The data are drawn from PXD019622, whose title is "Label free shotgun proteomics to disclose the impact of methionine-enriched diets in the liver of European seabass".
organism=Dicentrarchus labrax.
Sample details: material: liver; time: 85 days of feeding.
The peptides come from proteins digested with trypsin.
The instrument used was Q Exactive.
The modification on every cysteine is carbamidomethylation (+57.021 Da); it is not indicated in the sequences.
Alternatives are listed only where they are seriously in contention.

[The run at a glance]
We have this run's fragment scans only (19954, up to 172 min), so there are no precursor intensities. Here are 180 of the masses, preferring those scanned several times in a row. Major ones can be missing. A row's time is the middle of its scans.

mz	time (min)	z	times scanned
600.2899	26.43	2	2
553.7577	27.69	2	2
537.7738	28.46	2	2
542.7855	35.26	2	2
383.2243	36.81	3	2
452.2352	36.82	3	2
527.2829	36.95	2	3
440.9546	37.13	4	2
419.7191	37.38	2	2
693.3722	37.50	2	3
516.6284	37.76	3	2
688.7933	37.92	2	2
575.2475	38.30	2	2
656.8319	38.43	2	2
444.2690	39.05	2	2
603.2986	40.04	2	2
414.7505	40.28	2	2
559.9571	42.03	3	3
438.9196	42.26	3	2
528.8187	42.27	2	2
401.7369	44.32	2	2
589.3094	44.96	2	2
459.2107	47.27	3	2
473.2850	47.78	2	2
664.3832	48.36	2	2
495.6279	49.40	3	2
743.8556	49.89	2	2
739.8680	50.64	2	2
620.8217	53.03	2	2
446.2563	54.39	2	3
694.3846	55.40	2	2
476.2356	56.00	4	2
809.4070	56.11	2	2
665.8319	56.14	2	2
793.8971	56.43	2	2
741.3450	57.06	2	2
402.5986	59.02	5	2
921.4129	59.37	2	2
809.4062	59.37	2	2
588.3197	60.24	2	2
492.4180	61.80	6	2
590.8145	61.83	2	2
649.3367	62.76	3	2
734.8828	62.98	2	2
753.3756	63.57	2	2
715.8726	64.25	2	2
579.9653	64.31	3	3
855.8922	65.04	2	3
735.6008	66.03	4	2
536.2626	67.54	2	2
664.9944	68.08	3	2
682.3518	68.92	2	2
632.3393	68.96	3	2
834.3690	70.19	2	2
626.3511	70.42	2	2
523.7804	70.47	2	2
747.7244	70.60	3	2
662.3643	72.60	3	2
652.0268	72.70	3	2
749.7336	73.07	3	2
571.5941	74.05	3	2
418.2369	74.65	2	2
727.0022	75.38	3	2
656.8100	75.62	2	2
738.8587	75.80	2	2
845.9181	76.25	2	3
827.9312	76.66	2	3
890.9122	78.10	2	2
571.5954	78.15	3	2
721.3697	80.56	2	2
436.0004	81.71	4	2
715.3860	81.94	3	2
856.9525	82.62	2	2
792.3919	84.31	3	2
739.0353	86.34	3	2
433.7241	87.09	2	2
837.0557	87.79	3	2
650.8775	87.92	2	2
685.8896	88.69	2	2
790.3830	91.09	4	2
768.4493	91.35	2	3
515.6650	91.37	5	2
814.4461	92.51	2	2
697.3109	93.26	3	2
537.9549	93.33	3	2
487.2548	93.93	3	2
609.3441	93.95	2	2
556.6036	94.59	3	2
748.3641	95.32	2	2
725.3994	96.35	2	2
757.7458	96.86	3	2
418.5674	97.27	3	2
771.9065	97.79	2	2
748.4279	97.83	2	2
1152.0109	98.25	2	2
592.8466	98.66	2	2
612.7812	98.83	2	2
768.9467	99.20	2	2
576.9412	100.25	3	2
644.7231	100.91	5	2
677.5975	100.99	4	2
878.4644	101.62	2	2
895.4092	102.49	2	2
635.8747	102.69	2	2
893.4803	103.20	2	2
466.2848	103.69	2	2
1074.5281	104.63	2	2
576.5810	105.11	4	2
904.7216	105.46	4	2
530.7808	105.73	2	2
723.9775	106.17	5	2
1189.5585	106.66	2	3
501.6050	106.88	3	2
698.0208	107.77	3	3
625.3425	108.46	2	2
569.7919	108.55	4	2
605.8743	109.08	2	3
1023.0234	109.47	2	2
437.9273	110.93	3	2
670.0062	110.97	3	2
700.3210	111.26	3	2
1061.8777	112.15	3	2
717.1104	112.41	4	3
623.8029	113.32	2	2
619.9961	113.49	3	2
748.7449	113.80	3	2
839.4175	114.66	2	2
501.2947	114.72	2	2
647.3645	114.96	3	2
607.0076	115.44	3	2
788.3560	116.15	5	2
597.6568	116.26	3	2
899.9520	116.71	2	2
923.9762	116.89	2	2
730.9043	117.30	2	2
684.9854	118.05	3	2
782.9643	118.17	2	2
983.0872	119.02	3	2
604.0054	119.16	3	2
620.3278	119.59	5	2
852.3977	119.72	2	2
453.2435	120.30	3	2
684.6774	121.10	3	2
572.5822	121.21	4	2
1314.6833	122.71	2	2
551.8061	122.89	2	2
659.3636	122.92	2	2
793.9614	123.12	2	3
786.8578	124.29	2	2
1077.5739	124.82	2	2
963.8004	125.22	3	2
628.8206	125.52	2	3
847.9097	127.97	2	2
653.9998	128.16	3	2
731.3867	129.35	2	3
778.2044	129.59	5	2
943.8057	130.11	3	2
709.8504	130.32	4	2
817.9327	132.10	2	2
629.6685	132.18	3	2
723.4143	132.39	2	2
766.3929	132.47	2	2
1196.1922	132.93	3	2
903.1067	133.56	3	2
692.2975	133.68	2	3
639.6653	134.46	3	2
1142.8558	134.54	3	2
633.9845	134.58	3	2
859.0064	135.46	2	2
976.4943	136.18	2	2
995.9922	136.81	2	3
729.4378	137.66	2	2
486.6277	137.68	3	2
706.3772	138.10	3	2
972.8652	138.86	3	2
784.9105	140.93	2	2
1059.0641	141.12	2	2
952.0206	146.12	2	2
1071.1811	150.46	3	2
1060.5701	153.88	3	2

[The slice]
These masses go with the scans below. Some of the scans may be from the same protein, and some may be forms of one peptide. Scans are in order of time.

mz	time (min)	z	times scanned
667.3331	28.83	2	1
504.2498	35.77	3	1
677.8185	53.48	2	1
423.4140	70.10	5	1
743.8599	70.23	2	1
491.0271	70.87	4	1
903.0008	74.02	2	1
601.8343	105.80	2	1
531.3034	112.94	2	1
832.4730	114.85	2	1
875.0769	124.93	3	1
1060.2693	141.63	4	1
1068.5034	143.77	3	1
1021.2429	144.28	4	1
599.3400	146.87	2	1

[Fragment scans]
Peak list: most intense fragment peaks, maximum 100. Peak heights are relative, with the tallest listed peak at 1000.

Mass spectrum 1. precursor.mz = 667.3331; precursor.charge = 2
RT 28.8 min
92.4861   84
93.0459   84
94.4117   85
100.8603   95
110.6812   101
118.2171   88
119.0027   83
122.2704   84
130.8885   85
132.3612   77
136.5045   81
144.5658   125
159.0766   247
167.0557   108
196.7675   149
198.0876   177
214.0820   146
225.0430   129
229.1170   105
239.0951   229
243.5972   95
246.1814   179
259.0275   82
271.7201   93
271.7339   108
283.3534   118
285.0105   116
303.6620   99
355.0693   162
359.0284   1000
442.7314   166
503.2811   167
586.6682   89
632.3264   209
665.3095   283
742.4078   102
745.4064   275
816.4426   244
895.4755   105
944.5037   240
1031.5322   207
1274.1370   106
Labelled peaks: y2 +VK at 246.1814 | y5 +GAE at 503.2811 | y6 +E at 632.3264 | y7 +L at 745.4064 | y8 +A at 816.4426 | y10 +GA at 944.5037 | y11 +S at 1031.5322 | b2 +AS at 159.0766 | b3-H2O at 198.0876
Possible sequences: {"ASGSSGAALEGAEVK": 0.99}
From: 'Keratin, type II cytoskeletal 8' (KRT8, E6ZFH1)

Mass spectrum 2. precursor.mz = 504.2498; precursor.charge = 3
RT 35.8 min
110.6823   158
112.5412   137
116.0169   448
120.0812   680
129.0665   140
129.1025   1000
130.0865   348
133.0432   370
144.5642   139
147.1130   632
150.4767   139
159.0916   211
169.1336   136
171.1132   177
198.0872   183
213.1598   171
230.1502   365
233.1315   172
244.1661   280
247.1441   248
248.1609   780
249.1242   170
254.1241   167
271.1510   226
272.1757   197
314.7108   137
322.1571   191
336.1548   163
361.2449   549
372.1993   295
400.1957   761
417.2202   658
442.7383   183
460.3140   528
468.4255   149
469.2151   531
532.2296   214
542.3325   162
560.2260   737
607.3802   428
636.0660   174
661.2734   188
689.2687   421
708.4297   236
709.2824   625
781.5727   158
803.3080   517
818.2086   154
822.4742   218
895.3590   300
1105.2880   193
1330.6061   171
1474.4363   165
Labelled peaks: y1 +K at 147.1130 | y2 +T at 248.1609 | y3 +L at 361.2449 | y4 +V at 460.3140 | y5 +F at 607.3802 | y6 +T at 708.4297 | y7 +N at 822.4742 | b2 +RN at 271.1510 | b3 +E at 400.1957 | b4 +C at 560.2260 | b5 +E at 689.2687 | b6 +N at 803.3080 | y1-H2O at 129.1025 | y1-NH3 at 130.0865 | y2-H2O at 230.1502 | b2-NH3 at 254.1241 | a3 at 372.1993 | a4 at 532.2296 | a5 at 661.2734 | internal-VL at 213.1598 | internal-FV at 247.1441 | internal-TF at 249.1242 | Imm-F at 120.0812 | Imm-C(cam) at 133.0432
Possible sequences: {"RNECENTFVLTK": 0.99}
From: 'Keratin, type II cytoskeletal 8' (KRT8, E6ZFH1)

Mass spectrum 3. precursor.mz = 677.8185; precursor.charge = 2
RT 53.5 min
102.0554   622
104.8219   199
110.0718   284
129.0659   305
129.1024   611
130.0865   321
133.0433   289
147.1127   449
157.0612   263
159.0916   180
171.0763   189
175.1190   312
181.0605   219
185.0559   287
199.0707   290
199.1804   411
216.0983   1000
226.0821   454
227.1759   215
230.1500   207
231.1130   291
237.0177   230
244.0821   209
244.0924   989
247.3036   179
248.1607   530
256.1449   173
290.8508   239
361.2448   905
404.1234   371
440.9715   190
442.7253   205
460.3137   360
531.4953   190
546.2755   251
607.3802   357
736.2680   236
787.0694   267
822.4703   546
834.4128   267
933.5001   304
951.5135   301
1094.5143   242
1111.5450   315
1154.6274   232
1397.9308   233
Against scan 2, the neutral mass is about 156.11 Da lighter. Shared peaks include that scan's y1, y2, y3, y4, y5 and y7. Shifted by that mass: that scan's b3 to 244.0924 (b2 here), b4 to 404.1234 (b3 here).
Labelled peaks: y1 +K at 147.1127 | y2 +T at 248.1607 | y3 +L at 361.2448 | y4 +V at 460.3137 | y5 +F at 607.3802 | y7 +NT at 822.4703 | y8 +E at 951.5135 | y9 +C at 1111.5450 | b2 +NE at 244.0924 | b3 +C at 404.1234 | y1-H2O at 129.1024 | y1-NH3 at 130.0865 | y2-H2O at 230.1500 | y8-H2O at 933.5001 | y9-NH3 at 1094.5143 | b2-H2O at 226.0821 | a2 at 216.0983 | Imm-E at 102.0554 | Imm-C(cam) at 133.0433
Possible sequences: {"NECENTFVLTK": 0.99}
From: 'Keratin, type II cytoskeletal 8' (KRT8, E6ZFH1)

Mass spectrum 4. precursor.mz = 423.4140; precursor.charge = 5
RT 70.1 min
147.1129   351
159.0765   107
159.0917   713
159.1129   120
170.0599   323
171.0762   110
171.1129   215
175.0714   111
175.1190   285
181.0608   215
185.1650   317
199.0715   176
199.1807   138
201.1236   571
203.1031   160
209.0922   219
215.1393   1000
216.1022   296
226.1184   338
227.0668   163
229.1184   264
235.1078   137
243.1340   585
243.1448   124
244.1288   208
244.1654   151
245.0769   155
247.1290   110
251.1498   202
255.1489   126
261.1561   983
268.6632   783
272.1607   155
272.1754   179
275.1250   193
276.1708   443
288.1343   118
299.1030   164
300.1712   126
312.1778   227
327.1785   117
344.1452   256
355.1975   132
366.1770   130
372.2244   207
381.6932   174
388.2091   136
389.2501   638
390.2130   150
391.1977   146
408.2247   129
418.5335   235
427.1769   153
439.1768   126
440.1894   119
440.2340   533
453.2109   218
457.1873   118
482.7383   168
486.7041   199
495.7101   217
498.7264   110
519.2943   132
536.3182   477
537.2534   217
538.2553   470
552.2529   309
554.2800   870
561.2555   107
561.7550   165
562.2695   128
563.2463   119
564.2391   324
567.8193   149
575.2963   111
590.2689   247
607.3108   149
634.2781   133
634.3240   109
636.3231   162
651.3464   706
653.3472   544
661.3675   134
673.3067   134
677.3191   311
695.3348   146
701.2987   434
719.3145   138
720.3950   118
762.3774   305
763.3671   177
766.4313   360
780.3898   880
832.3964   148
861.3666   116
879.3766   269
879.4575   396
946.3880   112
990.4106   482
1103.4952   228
Labelled peaks: y1 +K at 147.1129 | y2 +N at 261.1561 | y3 +K at 389.2501 | y4 +F at 536.3182 | y4^2 at 268.6632 | y5 +D at 651.3464 | y6 +E at 780.3898 | y7 +V at 879.4575 | y7^2 at 440.2340 | b2 +LE at 243.1340 | b6 at 695.3348 | b7 +H at 832.3964 | b10^2 +MTG at 561.2555 | y2-H2O at 243.1448 | y2-NH3 at 244.1288 | y3-NH3 at 372.2244 | y4-NH3 at 519.2943 | y5-NH3 at 634.3240 | y6-H2O at 762.3774 | y6-NH3 at 763.3671 | y6-H2O^2 at 381.6932 | b6-H2O at 677.3191 | b10-H2O at 1103.4952 | b10-H2O^2 at 552.2529 | a2 at 215.1393 | internal-TGL at 272.1607 | internal-VED at 344.1452 | internal-DLH at 366.1770 | internal-LHH at 388.2091 | internal-FKN at 390.2130 | internal-DFK at 391.1977 | internal-HMTG at 427.1769 | internal-SDLH at 453.2109
Possible sequences: {"LESDLHHMTGLVEDFKNK": 0.99}
From: 'Keratin, type II cytoskeletal 8' (KRT8, E6ZFH1)

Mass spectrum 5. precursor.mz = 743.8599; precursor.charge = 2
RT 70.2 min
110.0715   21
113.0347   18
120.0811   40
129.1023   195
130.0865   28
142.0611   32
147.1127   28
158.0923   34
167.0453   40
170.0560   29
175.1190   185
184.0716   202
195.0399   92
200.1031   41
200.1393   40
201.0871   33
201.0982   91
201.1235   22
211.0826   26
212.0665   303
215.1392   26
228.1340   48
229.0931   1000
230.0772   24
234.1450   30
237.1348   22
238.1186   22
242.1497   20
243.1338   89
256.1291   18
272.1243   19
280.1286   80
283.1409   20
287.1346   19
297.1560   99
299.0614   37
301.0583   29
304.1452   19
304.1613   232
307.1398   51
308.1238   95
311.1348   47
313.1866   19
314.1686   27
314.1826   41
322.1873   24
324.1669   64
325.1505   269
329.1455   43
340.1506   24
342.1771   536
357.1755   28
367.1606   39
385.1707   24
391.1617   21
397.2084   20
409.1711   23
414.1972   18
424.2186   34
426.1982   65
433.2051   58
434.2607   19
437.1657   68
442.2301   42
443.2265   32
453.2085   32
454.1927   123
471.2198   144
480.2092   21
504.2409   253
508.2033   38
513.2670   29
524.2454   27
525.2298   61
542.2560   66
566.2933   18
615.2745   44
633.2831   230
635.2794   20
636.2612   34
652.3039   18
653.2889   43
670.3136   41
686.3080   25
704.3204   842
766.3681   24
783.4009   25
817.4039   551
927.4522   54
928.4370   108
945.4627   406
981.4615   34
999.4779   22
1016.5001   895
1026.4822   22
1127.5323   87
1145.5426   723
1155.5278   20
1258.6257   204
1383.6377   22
Labelled peaks: y1 +R at 175.1190 | y2 +E at 304.1613 | y3 +E at 433.2051 | y4 +A at 504.2409 | y5 +E at 633.2831 | y6 +A at 704.3204 | y7 +I at 817.4039 | y8 +Q at 945.4627 | y9 +A at 1016.5001 | y10 +E at 1145.5426 | y11 +L at 1258.6257 | b2 +NN at 229.0931 | b3 +L at 342.1771 | b4 +E at 471.2198 | b5 +A at 542.2560 | b6 +Q at 670.3136 | b7 +I at 783.4009 | y1-NH3 at 158.0923 | y2-NH3 at 287.1346 | y5-H2O at 615.2745 | y6-H2O at 686.3080 | y8-H2O at 927.4522 | y8-NH3 at 928.4370 | y9-NH3 at 999.4779 | y10-H2O at 1127.5323 | b2-H2O at 211.0826 | b2-NH3 at 212.0665 | b3-H2O at 324.1669 | b3-NH3 at 325.1505 | b4-H2O at 453.2085 | b4-NH3 at 454.1927 | b5-H2O at 524.2454 | b5-NH3 at 525.2298 | b6-H2O at 652.3039 | b6-NH3 at 653.2889 | b7-NH3 at 766.3681 | a2 at 201.0982 | a3 at 314.1826 | a4 at 443.2265 | internal-AQ at 200.1031 | internal-NL-CO at 200.1393 | internal-EA at 201.0871 | internal-LE-CO at 215.1392 | internal-NL at 228.1340 | internal-QI at 242.1497 | internal-LE at 243.1338 | internal-AEA at 272.1243 | internal-EAQ-H2O at 311.1348 | internal-AQI at 313.1866 | internal-LEA at 314.1686 | internal-EAQ at 329.1455 | internal-NLE at 357.1755 | internal-LEAQ at 442.2301
Possible sequences: {"NNLEAQIAEAEER": 0.99}
From: 'Keratin, type II cytoskeletal 8' (KRT8, E6ZFH1)

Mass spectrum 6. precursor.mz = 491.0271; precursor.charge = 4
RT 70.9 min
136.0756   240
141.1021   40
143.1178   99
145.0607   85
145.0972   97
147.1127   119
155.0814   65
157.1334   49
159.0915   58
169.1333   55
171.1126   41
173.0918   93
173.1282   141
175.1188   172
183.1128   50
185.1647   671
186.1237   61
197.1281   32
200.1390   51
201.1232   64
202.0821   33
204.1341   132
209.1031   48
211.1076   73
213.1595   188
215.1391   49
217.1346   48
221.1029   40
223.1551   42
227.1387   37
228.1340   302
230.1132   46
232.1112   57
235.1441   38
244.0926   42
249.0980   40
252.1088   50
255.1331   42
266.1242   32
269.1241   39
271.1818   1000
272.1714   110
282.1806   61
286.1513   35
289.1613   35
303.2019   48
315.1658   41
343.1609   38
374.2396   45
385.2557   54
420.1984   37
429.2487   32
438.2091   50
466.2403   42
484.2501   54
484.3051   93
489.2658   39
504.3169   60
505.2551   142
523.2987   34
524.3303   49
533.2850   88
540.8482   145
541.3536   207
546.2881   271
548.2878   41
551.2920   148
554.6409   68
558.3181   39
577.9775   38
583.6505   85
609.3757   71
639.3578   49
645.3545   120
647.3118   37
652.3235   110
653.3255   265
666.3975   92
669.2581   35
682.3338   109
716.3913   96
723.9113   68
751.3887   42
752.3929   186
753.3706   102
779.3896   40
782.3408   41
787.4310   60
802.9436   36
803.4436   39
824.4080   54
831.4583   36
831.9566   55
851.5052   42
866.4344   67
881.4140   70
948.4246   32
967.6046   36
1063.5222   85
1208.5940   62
Labelled peaks: y1 +R at 175.1188 | y2 +P at 272.1714 | y4 +LR at 541.3536 | y4^2 at 271.1818 | y8 at 967.6046 | y8^2 at 484.3051 | y9^2 +L at 540.8482 | y10^2 +H at 609.3757 | y11^2 +N at 666.3975 | y12^2 +D at 723.9113 | y14^2 +GT at 802.9436 | y15^2 +G at 831.4583 | y15^3 at 554.6409 | y16^3 +S at 583.6505 | b2 +LV at 213.1595 | b9 at 881.4140 | y4-NH3 at 524.3303 | y5-NH3 at 639.3578 | y7-NH3 at 851.5052 | b3-H2O at 282.1806 | a2 at 185.1647 | internal-SGG at 202.0821 | y14^2+i at 803.4436 | y15^2+i at 831.9566
Possible sequences: {"LVSGGTDNHLVLVDLRPR": 0.99}
From: glycine hydroxymethyltransferase (LOC127377667, A0A8C4H6A7)

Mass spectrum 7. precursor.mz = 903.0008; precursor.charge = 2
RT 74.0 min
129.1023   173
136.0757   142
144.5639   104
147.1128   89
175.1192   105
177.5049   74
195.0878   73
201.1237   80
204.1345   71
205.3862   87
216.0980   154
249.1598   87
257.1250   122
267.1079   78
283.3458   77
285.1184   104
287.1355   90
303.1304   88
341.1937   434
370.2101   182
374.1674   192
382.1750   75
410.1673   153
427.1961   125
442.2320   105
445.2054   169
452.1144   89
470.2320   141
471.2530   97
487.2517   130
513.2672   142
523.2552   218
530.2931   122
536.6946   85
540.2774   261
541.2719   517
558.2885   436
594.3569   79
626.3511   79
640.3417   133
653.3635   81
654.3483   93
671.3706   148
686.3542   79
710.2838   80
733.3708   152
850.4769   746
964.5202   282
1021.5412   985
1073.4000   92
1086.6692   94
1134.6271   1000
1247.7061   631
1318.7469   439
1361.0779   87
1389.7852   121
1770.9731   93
Labelled peaks: no ion series assigned
Possible sequences: not identified

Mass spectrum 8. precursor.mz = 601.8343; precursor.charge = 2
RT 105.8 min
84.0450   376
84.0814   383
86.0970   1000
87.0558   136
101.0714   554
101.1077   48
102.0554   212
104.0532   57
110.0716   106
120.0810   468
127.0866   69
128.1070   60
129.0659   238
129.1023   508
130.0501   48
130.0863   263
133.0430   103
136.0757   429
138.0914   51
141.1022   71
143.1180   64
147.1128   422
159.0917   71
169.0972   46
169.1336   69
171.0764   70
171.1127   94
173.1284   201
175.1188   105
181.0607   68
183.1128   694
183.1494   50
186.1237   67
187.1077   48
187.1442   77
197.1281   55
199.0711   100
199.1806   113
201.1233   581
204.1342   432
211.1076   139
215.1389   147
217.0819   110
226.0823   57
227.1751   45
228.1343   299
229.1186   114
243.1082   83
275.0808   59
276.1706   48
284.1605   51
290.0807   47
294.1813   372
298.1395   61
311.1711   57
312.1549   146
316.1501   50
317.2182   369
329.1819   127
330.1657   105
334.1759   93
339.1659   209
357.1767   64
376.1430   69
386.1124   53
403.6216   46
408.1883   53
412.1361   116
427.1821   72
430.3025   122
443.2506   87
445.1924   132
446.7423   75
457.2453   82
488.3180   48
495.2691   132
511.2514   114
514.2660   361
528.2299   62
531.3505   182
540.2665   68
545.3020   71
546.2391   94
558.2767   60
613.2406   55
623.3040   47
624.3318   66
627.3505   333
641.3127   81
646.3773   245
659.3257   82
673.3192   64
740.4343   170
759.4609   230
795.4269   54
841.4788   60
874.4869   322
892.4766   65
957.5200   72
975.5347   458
Labelled peaks: y1 +K at 147.1128 | y2 +G at 204.1342 | y3 +L at 317.2182 | y4 +L at 430.3025 | y5 +T at 531.3505 | y6 +D at 646.3773 | y7 +L at 759.4609 | y8 +D at 874.4869 | y9 +T at 975.5347 | b2 +GA at 129.0659 | b3 +V at 228.1343 | b4 +T at 329.1819 | y1-H2O at 129.1023 | y1-NH3 at 130.0863 | y2-H2O at 186.1237 | y2-NH3 at 187.1077 | y9-H2O at 957.5200 | b4-H2O at 311.1711 | a2 at 101.0714 | internal-VTD-H2O at 298.1395 | internal-TDL-H2O at 312.1549 | internal-VTD at 316.1501 | internal-TDL at 330.1657 | internal-LDTL at 443.2506 | internal-TDLD at 445.1924 | Imm-K-NH3 at 84.0814 | Imm-L/I at 86.0970 | Imm-K at 101.1077
Possible sequences: {"GAVTDLDTLLGK": 0.99}
From: Aminoacyl tRNA synthase complex-interacting multifunctional protein 2 (aimp2, A0A8P4G911)

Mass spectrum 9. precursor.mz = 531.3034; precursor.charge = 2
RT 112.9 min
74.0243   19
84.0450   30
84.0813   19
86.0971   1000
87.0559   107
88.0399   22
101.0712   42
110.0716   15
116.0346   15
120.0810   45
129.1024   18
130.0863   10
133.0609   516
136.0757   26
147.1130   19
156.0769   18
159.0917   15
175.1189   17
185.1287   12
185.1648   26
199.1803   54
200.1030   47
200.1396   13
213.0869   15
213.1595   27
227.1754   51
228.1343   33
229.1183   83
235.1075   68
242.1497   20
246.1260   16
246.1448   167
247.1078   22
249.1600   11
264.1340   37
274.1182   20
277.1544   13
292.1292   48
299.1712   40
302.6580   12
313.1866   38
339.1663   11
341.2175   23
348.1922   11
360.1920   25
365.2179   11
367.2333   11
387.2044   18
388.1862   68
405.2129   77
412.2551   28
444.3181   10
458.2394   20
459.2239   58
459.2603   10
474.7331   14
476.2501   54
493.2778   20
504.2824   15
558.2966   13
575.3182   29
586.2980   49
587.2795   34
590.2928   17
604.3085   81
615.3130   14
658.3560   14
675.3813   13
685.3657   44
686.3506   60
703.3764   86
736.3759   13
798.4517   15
Labelled peaks: y1 +N at 133.0609 | y2 +L at 246.1448 | b2 +QY at 292.1292 | b3 +I at 405.2129 | b4 +A at 476.2501 | b5 +Q at 604.3085 | b6 +V at 703.3764 | y1-NH3 at 116.0346 | y2-H2O at 228.1343 | y2-NH3 at 229.1183 | y3-H2O at 341.2175 | b2-H2O at 274.1182 | b3-H2O at 387.2044 | b3-NH3 at 388.1862 | b4-H2O at 458.2394 | b4-NH3 at 459.2239 | b5-H2O at 586.2980 | b5-NH3 at 587.2795 | b6-H2O at 685.3657 | b6-NH3 at 686.3506 | b7-H2O at 798.4517 | a1 at 101.0712 | a2 at 264.1340 | a6 at 675.3813 | internal-IA at 185.1287 | internal-VL-CO at 185.1648 | internal-LL-CO at 199.1803 | internal-AQ at 200.1030 | internal-VL at 213.1595 | internal-LL at 227.1754 | internal-YI-CO at 249.1600 | internal-YI at 277.1544 | internal-AQV at 299.1712 | internal-IAQ at 313.1866 | internal-YIA at 348.1922 | internal-IAQV at 412.2551 | Imm-Q-NH3 at 84.0450 | Imm-L/I at 86.0971 | Imm-N at 87.0559 | Imm-Y at 136.0757
Possible sequences: {"QYIAQVLLN": 0.99}
From: glycine hydroxymethyltransferase (LOC127377667, A0A8C4H6A7)

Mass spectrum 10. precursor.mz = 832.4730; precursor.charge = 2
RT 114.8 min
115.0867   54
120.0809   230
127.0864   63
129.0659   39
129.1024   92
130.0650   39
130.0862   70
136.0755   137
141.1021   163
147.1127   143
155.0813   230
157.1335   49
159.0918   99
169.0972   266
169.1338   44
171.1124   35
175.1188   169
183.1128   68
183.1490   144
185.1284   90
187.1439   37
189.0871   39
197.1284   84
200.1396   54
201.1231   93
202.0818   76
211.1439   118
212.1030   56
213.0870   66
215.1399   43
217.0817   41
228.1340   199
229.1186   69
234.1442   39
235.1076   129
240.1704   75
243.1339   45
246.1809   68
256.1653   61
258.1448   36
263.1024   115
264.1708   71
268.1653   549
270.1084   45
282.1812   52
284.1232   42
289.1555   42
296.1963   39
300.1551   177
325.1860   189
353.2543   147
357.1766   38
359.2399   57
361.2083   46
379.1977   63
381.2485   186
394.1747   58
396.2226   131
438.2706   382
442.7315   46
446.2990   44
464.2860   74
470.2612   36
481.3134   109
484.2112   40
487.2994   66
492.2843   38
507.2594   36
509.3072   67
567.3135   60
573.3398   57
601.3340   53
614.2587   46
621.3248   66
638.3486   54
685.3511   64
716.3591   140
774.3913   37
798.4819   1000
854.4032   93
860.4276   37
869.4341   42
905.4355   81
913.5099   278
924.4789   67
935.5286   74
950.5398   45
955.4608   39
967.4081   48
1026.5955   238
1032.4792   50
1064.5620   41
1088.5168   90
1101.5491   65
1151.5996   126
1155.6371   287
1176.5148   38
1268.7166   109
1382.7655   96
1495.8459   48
Labelled peaks: y1 +R at 175.1188 | y3 +AI at 359.2399 | y4 +Q at 487.2994 | y7 +PTI at 798.4819 | y8 +D at 913.5099 | y9 +I at 1026.5955 | y10 +E at 1155.6371 | y11 +L at 1268.7166 | y12 +N at 1382.7655 | y13 +L at 1495.8459 | b2 +AP at 169.0972 | b3 +L at 282.1812 | b4 +N at 396.2226 | b5 +L at 509.3072 | b6 +E at 638.3486 | b10 at 1064.5620 | b3-H2O at 264.1708 | b4-NH3 at 379.1977 | b5-NH3 at 492.2843 | b6-NH3 at 621.3248 | a2 at 141.1021 | a5 at 481.3134 | internal-PLN at 325.1860 | internal-NLE at 357.1766 | internal-PLNL at 438.2706 | internal-LNLE at 470.2612 | internal-PLNLE at 567.3135
Possible sequences: {"APLNLEIDPTIQAIR": 0.99}
From: 'Keratin, type II cytoskeletal 8' (KRT8, E6ZFH1)

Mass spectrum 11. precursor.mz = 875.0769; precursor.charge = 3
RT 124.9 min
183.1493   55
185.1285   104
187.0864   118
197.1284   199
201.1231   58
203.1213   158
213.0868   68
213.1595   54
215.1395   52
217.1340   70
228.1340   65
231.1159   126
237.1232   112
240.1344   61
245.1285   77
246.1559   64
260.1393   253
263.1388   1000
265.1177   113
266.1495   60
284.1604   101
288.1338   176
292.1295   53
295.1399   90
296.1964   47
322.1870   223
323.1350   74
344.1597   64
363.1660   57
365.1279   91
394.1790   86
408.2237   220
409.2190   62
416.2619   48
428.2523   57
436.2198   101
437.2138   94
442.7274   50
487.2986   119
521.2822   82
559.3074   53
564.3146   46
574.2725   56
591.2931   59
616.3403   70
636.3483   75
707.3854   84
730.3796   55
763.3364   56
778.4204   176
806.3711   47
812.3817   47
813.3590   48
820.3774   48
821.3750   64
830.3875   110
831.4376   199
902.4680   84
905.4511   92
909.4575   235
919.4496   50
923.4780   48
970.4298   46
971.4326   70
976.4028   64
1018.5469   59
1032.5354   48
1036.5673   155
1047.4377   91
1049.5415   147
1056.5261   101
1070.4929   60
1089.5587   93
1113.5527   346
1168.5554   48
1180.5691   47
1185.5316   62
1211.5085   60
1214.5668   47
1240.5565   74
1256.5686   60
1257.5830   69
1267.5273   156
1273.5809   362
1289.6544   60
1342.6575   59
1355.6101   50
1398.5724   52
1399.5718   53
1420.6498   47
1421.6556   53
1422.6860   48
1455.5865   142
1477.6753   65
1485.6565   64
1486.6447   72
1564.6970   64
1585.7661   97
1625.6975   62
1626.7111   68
Labelled peaks: y2 +FR at 322.1870 | y3 +D at 437.2138 | y4 +H at 574.2725 | y7 +NCQ at 976.4028 | y8 +A at 1047.4377 | y10 +GY at 1267.5273 | y11 +M at 1398.5724 | y12 +G at 1455.5865 | y14 +GL at 1625.6975 | y18^2 at 970.4298 | y20^2 +SL at 1070.4929 | y22^2 +PV at 1168.5554 | b2 +TW at 288.1338 | a2 at 260.1393 | y11+i at 1399.5718 | y14+i at 1626.7111
Possible sequences: {"TWPVSLGSGLGLGMGYANCQHDFR": 0.99}
From: MICOS complex subunit MIC10 (LOC127372582, A0A8C4EDJ8)

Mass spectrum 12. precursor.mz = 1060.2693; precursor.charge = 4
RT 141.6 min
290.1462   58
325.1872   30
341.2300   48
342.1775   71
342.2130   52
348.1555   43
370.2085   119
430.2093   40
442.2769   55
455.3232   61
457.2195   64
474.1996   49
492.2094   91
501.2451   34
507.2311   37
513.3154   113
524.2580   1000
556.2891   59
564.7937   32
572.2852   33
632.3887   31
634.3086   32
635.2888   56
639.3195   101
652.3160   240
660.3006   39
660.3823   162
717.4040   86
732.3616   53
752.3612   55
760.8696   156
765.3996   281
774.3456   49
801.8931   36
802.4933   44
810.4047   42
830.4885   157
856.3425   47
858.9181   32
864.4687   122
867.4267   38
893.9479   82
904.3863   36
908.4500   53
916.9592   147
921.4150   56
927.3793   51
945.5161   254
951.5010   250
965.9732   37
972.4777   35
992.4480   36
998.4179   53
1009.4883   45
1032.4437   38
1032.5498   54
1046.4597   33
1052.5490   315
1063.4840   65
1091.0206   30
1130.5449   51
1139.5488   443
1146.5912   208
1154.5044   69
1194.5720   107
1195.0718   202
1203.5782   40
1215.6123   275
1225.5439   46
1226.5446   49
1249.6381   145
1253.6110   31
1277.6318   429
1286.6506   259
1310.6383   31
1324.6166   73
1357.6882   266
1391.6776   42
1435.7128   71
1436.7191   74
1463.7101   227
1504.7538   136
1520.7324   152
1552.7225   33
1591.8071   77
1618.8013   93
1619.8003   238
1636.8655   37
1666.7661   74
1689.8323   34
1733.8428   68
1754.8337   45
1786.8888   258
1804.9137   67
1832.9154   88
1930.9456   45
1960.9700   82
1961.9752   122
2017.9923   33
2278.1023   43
Labelled peaks: y2 +DR at 290.1462 | y4 +PH at 524.2580 | y5 +Q at 652.3160 | y6 +L at 765.3996 | y7 +V at 864.4687 | y8 +S at 951.5010 | y9 +T at 1052.5490 | y10 +Y at 1215.6123 | y11 +A at 1286.6506 | y12 +A at 1357.6882 | y13 +F at 1504.7538 | y14 +N at 1618.8013 | y15 +A at 1689.8323 | y16 +P at 1786.8888 | y16^2 at 893.9479 | y18 +GS at 1930.9456 | y18^2 at 965.9732 | y19^2 +S at 1009.4883 | y20^2 +Y at 1091.0206 | y21 +P at 2278.1023 | y21^2 at 1139.5488 | y22^2 +Q at 1203.5782 | b3 +RAL at 341.2300 | b4 +T at 442.2769 | b5 +A at 513.3154 | b6 +F at 660.3823 | b7 +G at 717.4040 | b8 +L at 830.4885 | b9 +D at 945.5161 | b10 +S at 1032.5498 | b11 +N at 1146.5912 | b12 +M at 1277.6318 | b12^2 at 639.3195 | b13 +W at 1463.7101 | b13^2 at 732.3616 | b14 +G at 1520.7324 | b14^2 at 760.8696 | b15 +V at 1619.8003 | b15^2 at 810.4047 | b16 +N at 1733.8428 | b16^2 at 867.4267 | b17 +V at 1832.9154 | b17^2 at 916.9592 | b18 +Q at 1960.9700 | b25^2 at 1310.6383 | y4-NH3 at 507.2311 | y5-H2O at 634.3086 | y5-NH3 at 635.2888 | y21-H2O^2 at 1130.5449 | y22-H2O^2 at 1194.5720 | y22-NH3^2 at 1195.0718 | b11-H2O^2 at 564.7937 | b14-NH3^2 at 752.3612 | b15-NH3^2 at 801.8931 | b16-NH3^2 at 858.9181 | b17-NH3^2 at 908.4500 | b18-NH3^2 at 972.4777 | a6 at 632.3887 | a8 at 802.4933 | a12 at 1249.6381 | a13 at 1435.7128 | a15 at 1591.8071 | a17 at 1804.9137 | internal-VQP at 325.1872 | internal-NVQ at 342.1775 | internal-PYS at 348.1555 | internal-GVNV at 370.2085 | internal-PANF at 430.2093 | internal-WGVN at 457.2195 | internal-PYSGS at 492.2094 | internal-PANFA at 501.2451 | internal-PANFAA at 572.2852 | a13+i at 1436.7191 | b18+i at 1961.9752
Possible sequences: {"RALTAFGLDSNMWGVNVQPYSGSPANFAAYTSVLQPHDR": 0.99}
From: glycine hydroxymethyltransferase (LOC127377667, A0A8C4H6A7)

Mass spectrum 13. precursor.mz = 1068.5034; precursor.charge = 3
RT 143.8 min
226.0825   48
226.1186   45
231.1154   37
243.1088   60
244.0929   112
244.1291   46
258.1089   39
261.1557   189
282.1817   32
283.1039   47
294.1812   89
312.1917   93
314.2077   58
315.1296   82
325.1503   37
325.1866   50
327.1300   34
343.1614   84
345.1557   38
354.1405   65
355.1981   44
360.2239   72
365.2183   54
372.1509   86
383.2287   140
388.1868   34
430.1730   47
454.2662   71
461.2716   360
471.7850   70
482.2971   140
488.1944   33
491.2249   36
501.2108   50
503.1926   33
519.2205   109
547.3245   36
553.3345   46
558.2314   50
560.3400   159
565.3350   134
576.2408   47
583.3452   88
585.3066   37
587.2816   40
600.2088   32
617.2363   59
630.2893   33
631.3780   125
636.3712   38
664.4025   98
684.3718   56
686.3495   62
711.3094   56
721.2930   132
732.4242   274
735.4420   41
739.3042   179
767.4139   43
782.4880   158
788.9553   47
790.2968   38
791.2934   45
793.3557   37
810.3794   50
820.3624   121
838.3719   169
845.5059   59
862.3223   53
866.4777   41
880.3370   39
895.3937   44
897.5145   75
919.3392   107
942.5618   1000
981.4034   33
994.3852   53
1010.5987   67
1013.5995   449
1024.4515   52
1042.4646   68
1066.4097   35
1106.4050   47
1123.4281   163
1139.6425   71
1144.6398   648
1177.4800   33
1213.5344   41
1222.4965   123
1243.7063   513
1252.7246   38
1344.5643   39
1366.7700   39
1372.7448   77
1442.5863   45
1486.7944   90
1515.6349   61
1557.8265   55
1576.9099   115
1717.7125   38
Labelled peaks: y2 +NK at 261.1557 | y3 +V at 360.2239 | y4 +T at 461.2716 | y5 +V at 560.3400 | y6 +A at 631.3780 | y7 +T at 732.4242 | y8 +I at 845.5059 | y9 +P at 942.5618 | y9^2 at 471.7850 | y10 +A at 1013.5995 | y11 +M at 1144.6398 | y12 +V at 1243.7063 | y13 +E at 1372.7448 | y14 +N at 1486.7944 | y15 +A at 1557.8265 | b4 at 243.1088 | b5 +E at 372.1509 | b6 +F at 519.2205 | b7 +G at 576.2408 | b8 +Y at 739.3042 | b9 +V at 838.3719 | b10 +G at 895.3937 | b11 +F at 1042.4646 | b14 +GGG at 1213.5344 | b15 +M at 1344.5643 | b18 +GGG at 1515.6349 | b20 +MA at 1717.7125 | y2-NH3 at 244.1291 | b5-H2O at 354.1405 | b6-H2O at 501.2108 | b7-H2O at 558.2314 | b8-H2O at 721.2930 | b9-H2O at 820.3624 | b11-H2O at 1024.4515 | a6 at 491.2249 | a8 at 711.3094 | a9 at 810.3794 | internal-NE-H2O at 226.0825 | internal-VM at 231.1154 | internal-NE at 244.0929 | internal-GAE at 258.1089 | internal-API at 282.1817 | internal-PIT-H2O at 294.1812 | internal-PIT at 312.1917 | internal-ANE at 315.1296 | internal-NEV-H2O at 325.1503 | internal-NEV at 343.1614 | internal-APIT at 383.2287 | internal-PITAV at 482.2971 | internal-PITAVT at 583.3452
Possible sequences: {"GGGAEFGYVGFGGGMGGGMANEVMAPITAVTVNK": 0.99}
From: 'Keratin, type II cytoskeletal 8' (KRT8, E6ZFH1)

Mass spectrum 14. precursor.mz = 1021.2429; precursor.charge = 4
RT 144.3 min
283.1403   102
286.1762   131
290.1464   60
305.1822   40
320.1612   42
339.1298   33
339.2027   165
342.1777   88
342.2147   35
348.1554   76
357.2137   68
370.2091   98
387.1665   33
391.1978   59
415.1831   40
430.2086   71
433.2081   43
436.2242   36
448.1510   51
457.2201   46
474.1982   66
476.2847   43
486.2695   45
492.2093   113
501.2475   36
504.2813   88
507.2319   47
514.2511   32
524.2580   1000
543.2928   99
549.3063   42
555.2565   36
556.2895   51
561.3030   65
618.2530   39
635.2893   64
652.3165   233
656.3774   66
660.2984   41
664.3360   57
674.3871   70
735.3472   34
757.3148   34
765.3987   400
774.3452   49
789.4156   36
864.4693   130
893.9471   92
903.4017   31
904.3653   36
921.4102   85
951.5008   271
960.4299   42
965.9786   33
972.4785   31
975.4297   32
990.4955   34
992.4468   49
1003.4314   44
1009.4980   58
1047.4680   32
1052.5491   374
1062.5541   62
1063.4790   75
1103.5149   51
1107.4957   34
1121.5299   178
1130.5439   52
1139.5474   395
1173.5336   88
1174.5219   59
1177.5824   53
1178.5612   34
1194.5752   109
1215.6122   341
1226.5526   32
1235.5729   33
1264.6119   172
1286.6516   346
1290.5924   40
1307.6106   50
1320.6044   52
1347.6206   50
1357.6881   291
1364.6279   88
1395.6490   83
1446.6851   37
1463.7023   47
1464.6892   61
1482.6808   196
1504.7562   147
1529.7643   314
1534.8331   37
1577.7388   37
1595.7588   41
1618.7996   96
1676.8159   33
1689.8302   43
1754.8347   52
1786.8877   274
Relative to scan 12, the neutral mass is about 156.11 Da lighter. The peaks in common include that scan's y13, y14, y15, y16, y16^2, y18^2, y19^2 and y21^2. Moved by the same mass: scan 12's b4 to 286.1762 (b3 here), b5 to 357.2137 (b4 here), b6 to 504.2813 (b5 here), b7 to 561.3030 (b6 here), b8 to 674.3871 (b7 here).
Labelled peaks: y2 +DR at 290.1464 | y4 +PH at 524.2580 | y5 +Q at 652.3165 | y6 +L at 765.3987 | y7 +V at 864.4693 | y8 +S at 951.5008 | y9 +T at 1052.5491 | y10 +Y at 1215.6122 | y11 +A at 1286.6516 | y12 +A at 1357.6881 | y13 +F at 1504.7562 | y14 +N at 1618.7996 | y15 +A at 1689.8302 | y16 +P at 1786.8877 | y16^2 at 893.9471 | y18^2 +GS at 965.9786 | y19^2 +S at 1009.4980 | y21^2 +PY at 1139.5474 | b3 +ALT at 286.1762 | b4 +A at 357.2137 | b5 +F at 504.2813 | b6 +G at 561.3030 | b7 +L at 674.3871 | b8 +D at 789.4156 | b10 +SN at 990.4955 | b11 +M at 1121.5299 | b12 +W at 1307.6106 | b13 +G at 1364.6279 | b14 +V at 1463.7023 | b15 +N at 1577.7388 | b16 +V at 1676.8159 | y4-NH3 at 507.2319 | y5-NH3 at 635.2893 | y21-H2O^2 at 1130.5439 | y22-H2O^2 at 1194.5752 | b4-H2O at 339.2027 | b5-H2O at 486.2695 | b6-H2O at 543.2928 | b7-H2O at 656.3774 | b10-H2O at 972.4785 | b11-H2O at 1103.5149 | b12-NH3 at 1290.5924 | b14-NH3 at 1446.6851 | a5 at 476.2847 | internal-PAN at 283.1403 | internal-TAF at 320.1612 | internal-NVQ at 342.1777 | internal-PYS at 348.1554 | internal-GVNV at 370.2091 | internal-PANF at 430.2086 | internal-FGLD at 433.2081 | internal-DSNM at 448.1510 | internal-WGVN at 457.2201 | internal-PYSGS at 492.2093 | internal-PANFA at 501.2475
Possible sequences: {"ALTAFGLDSNMWGVNVQPYSGSPANFAAYTSVLQPHDR": 0.99}
From: glycine hydroxymethyltransferase (LOC127377667, A0A8C4H6A7)

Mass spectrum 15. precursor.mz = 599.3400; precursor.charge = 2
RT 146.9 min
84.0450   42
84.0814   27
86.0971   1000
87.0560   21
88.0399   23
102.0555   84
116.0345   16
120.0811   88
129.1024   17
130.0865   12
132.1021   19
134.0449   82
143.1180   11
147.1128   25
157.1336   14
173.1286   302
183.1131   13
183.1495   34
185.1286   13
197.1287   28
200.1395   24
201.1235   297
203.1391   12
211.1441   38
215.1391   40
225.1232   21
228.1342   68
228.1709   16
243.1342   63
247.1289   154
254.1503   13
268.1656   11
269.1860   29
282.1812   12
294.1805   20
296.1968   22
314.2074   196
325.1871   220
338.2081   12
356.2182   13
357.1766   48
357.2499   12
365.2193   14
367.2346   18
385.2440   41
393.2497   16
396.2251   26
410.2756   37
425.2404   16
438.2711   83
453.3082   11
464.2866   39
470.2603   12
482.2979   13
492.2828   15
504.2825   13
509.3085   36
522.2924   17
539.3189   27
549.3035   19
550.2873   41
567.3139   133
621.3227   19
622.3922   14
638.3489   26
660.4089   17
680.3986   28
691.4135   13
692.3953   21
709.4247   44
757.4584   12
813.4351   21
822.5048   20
Labelled peaks: y1 +D at 134.0449 | y2 +I at 247.1289 | y7 at 813.4351 | b2 +SL at 201.1235 | b3 +L at 314.2074 | b4 +A at 385.2440 | b5 +P at 482.2979 | b7 +LN at 709.4247 | b8 +L at 822.5048 | y1-H2O at 116.0345 | b2-H2O at 183.1131 | b3-H2O at 296.1968 | b4-H2O at 367.2346 | b5-H2O at 464.2866 | b7-H2O at 691.4135 | b7-NH3 at 692.3953 | a2 at 173.1286 | a4 at 357.2499 | internal-LA-CO at 157.1336 | internal-PL-CO at 183.1495 | internal-LA at 185.1286 | internal-LN-CO at 200.1395 | internal-PL at 211.1441 | internal-LE-CO at 215.1391 | internal-LE-H2O at 225.1232 | internal-LN at 228.1342 | internal-LE at 243.1342 | internal-LAP at 282.1812 | internal-PLN at 325.1871 | internal-LEI-H2O at 338.2081 | internal-LEI at 356.2182 | internal-NLE at 357.1766 | internal-APLN at 396.2251 | internal-PLNL at 438.2711 | internal-LNLE at 470.2603 | internal-PLNLE at 567.3139 | internal-PLNLEI at 680.3986 | Imm-E-H2O at 84.0450 | Imm-L/I at 86.0971 | Imm-N at 87.0560 | Imm-D at 88.0399 | Imm-E at 102.0555
Possible sequences: {"SLLAPLNLEID": 0.99}
From: 'Keratin, type II cytoskeletal 8' (KRT8, E6ZFH1)

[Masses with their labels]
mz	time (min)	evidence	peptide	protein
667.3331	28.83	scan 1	ASGSSGAALEGAEVK	KRT8
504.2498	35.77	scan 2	RNECENTFVLTK	KRT8
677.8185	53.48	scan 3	NECENTFVLTK	KRT8
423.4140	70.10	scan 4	LESDLHHMTGLVEDFKNK	KRT8
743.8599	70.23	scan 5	NNLEAQIAEAEER	KRT8
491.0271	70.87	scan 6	LVSGGTDNHLVLVDLRPR	glycine hydroxymethyltransferase (A0A8C4H6A7)
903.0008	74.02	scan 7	unlabelled	-
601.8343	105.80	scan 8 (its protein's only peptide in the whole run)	GAVTDLDTLLGK	aimp2 (rests on one peptide)
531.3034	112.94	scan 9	QYIAQVLLN	glycine hydroxymethyltransferase (A0A8C4H6A7)
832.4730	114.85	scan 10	APLNLEIDPTIQAIR	KRT8
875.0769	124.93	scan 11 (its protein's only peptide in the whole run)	TWPVSLGSGLGLGMGYANCQHDFR	MICOS complex subunit MIC10 (A0A8C4EDJ8) (rests on one peptide)
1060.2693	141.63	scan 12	RALTAFGLDSNMWGVNVQPYSGSPANFAAYTSVLQPHDR	glycine hydroxymethyltransferase (A0A8C4H6A7)
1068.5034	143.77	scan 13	GGGAEFGYVGFGGGMGGGMANEVMAPITAVTVNK	KRT8
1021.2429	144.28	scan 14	ALTAFGLDSNMWGVNVQPYSGSPANFAAYTSVLQPHDR	glycine hydroxymethyltransferase (A0A8C4H6A7)
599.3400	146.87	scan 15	SLLAPLNLEID	KRT8

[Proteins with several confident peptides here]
- Scans 1, 2, 3, 4, 5, 10, 13 and 15: 8 peptides of 'Keratin, type II cytoskeletal 8' (KRT8, E6ZFH1). These scans cover residues 80-131, 204-221, 229-240, 372-384 and 484-498 of its 557 residues.
- Scans 6, 9, 12 and 14: 4 peptides of glycine hydroxymethyltransferase (LOC127377667, A0A8C4H6A7). These scans cover residues 121-159, 347-355 and 370-387 of its 502 residues.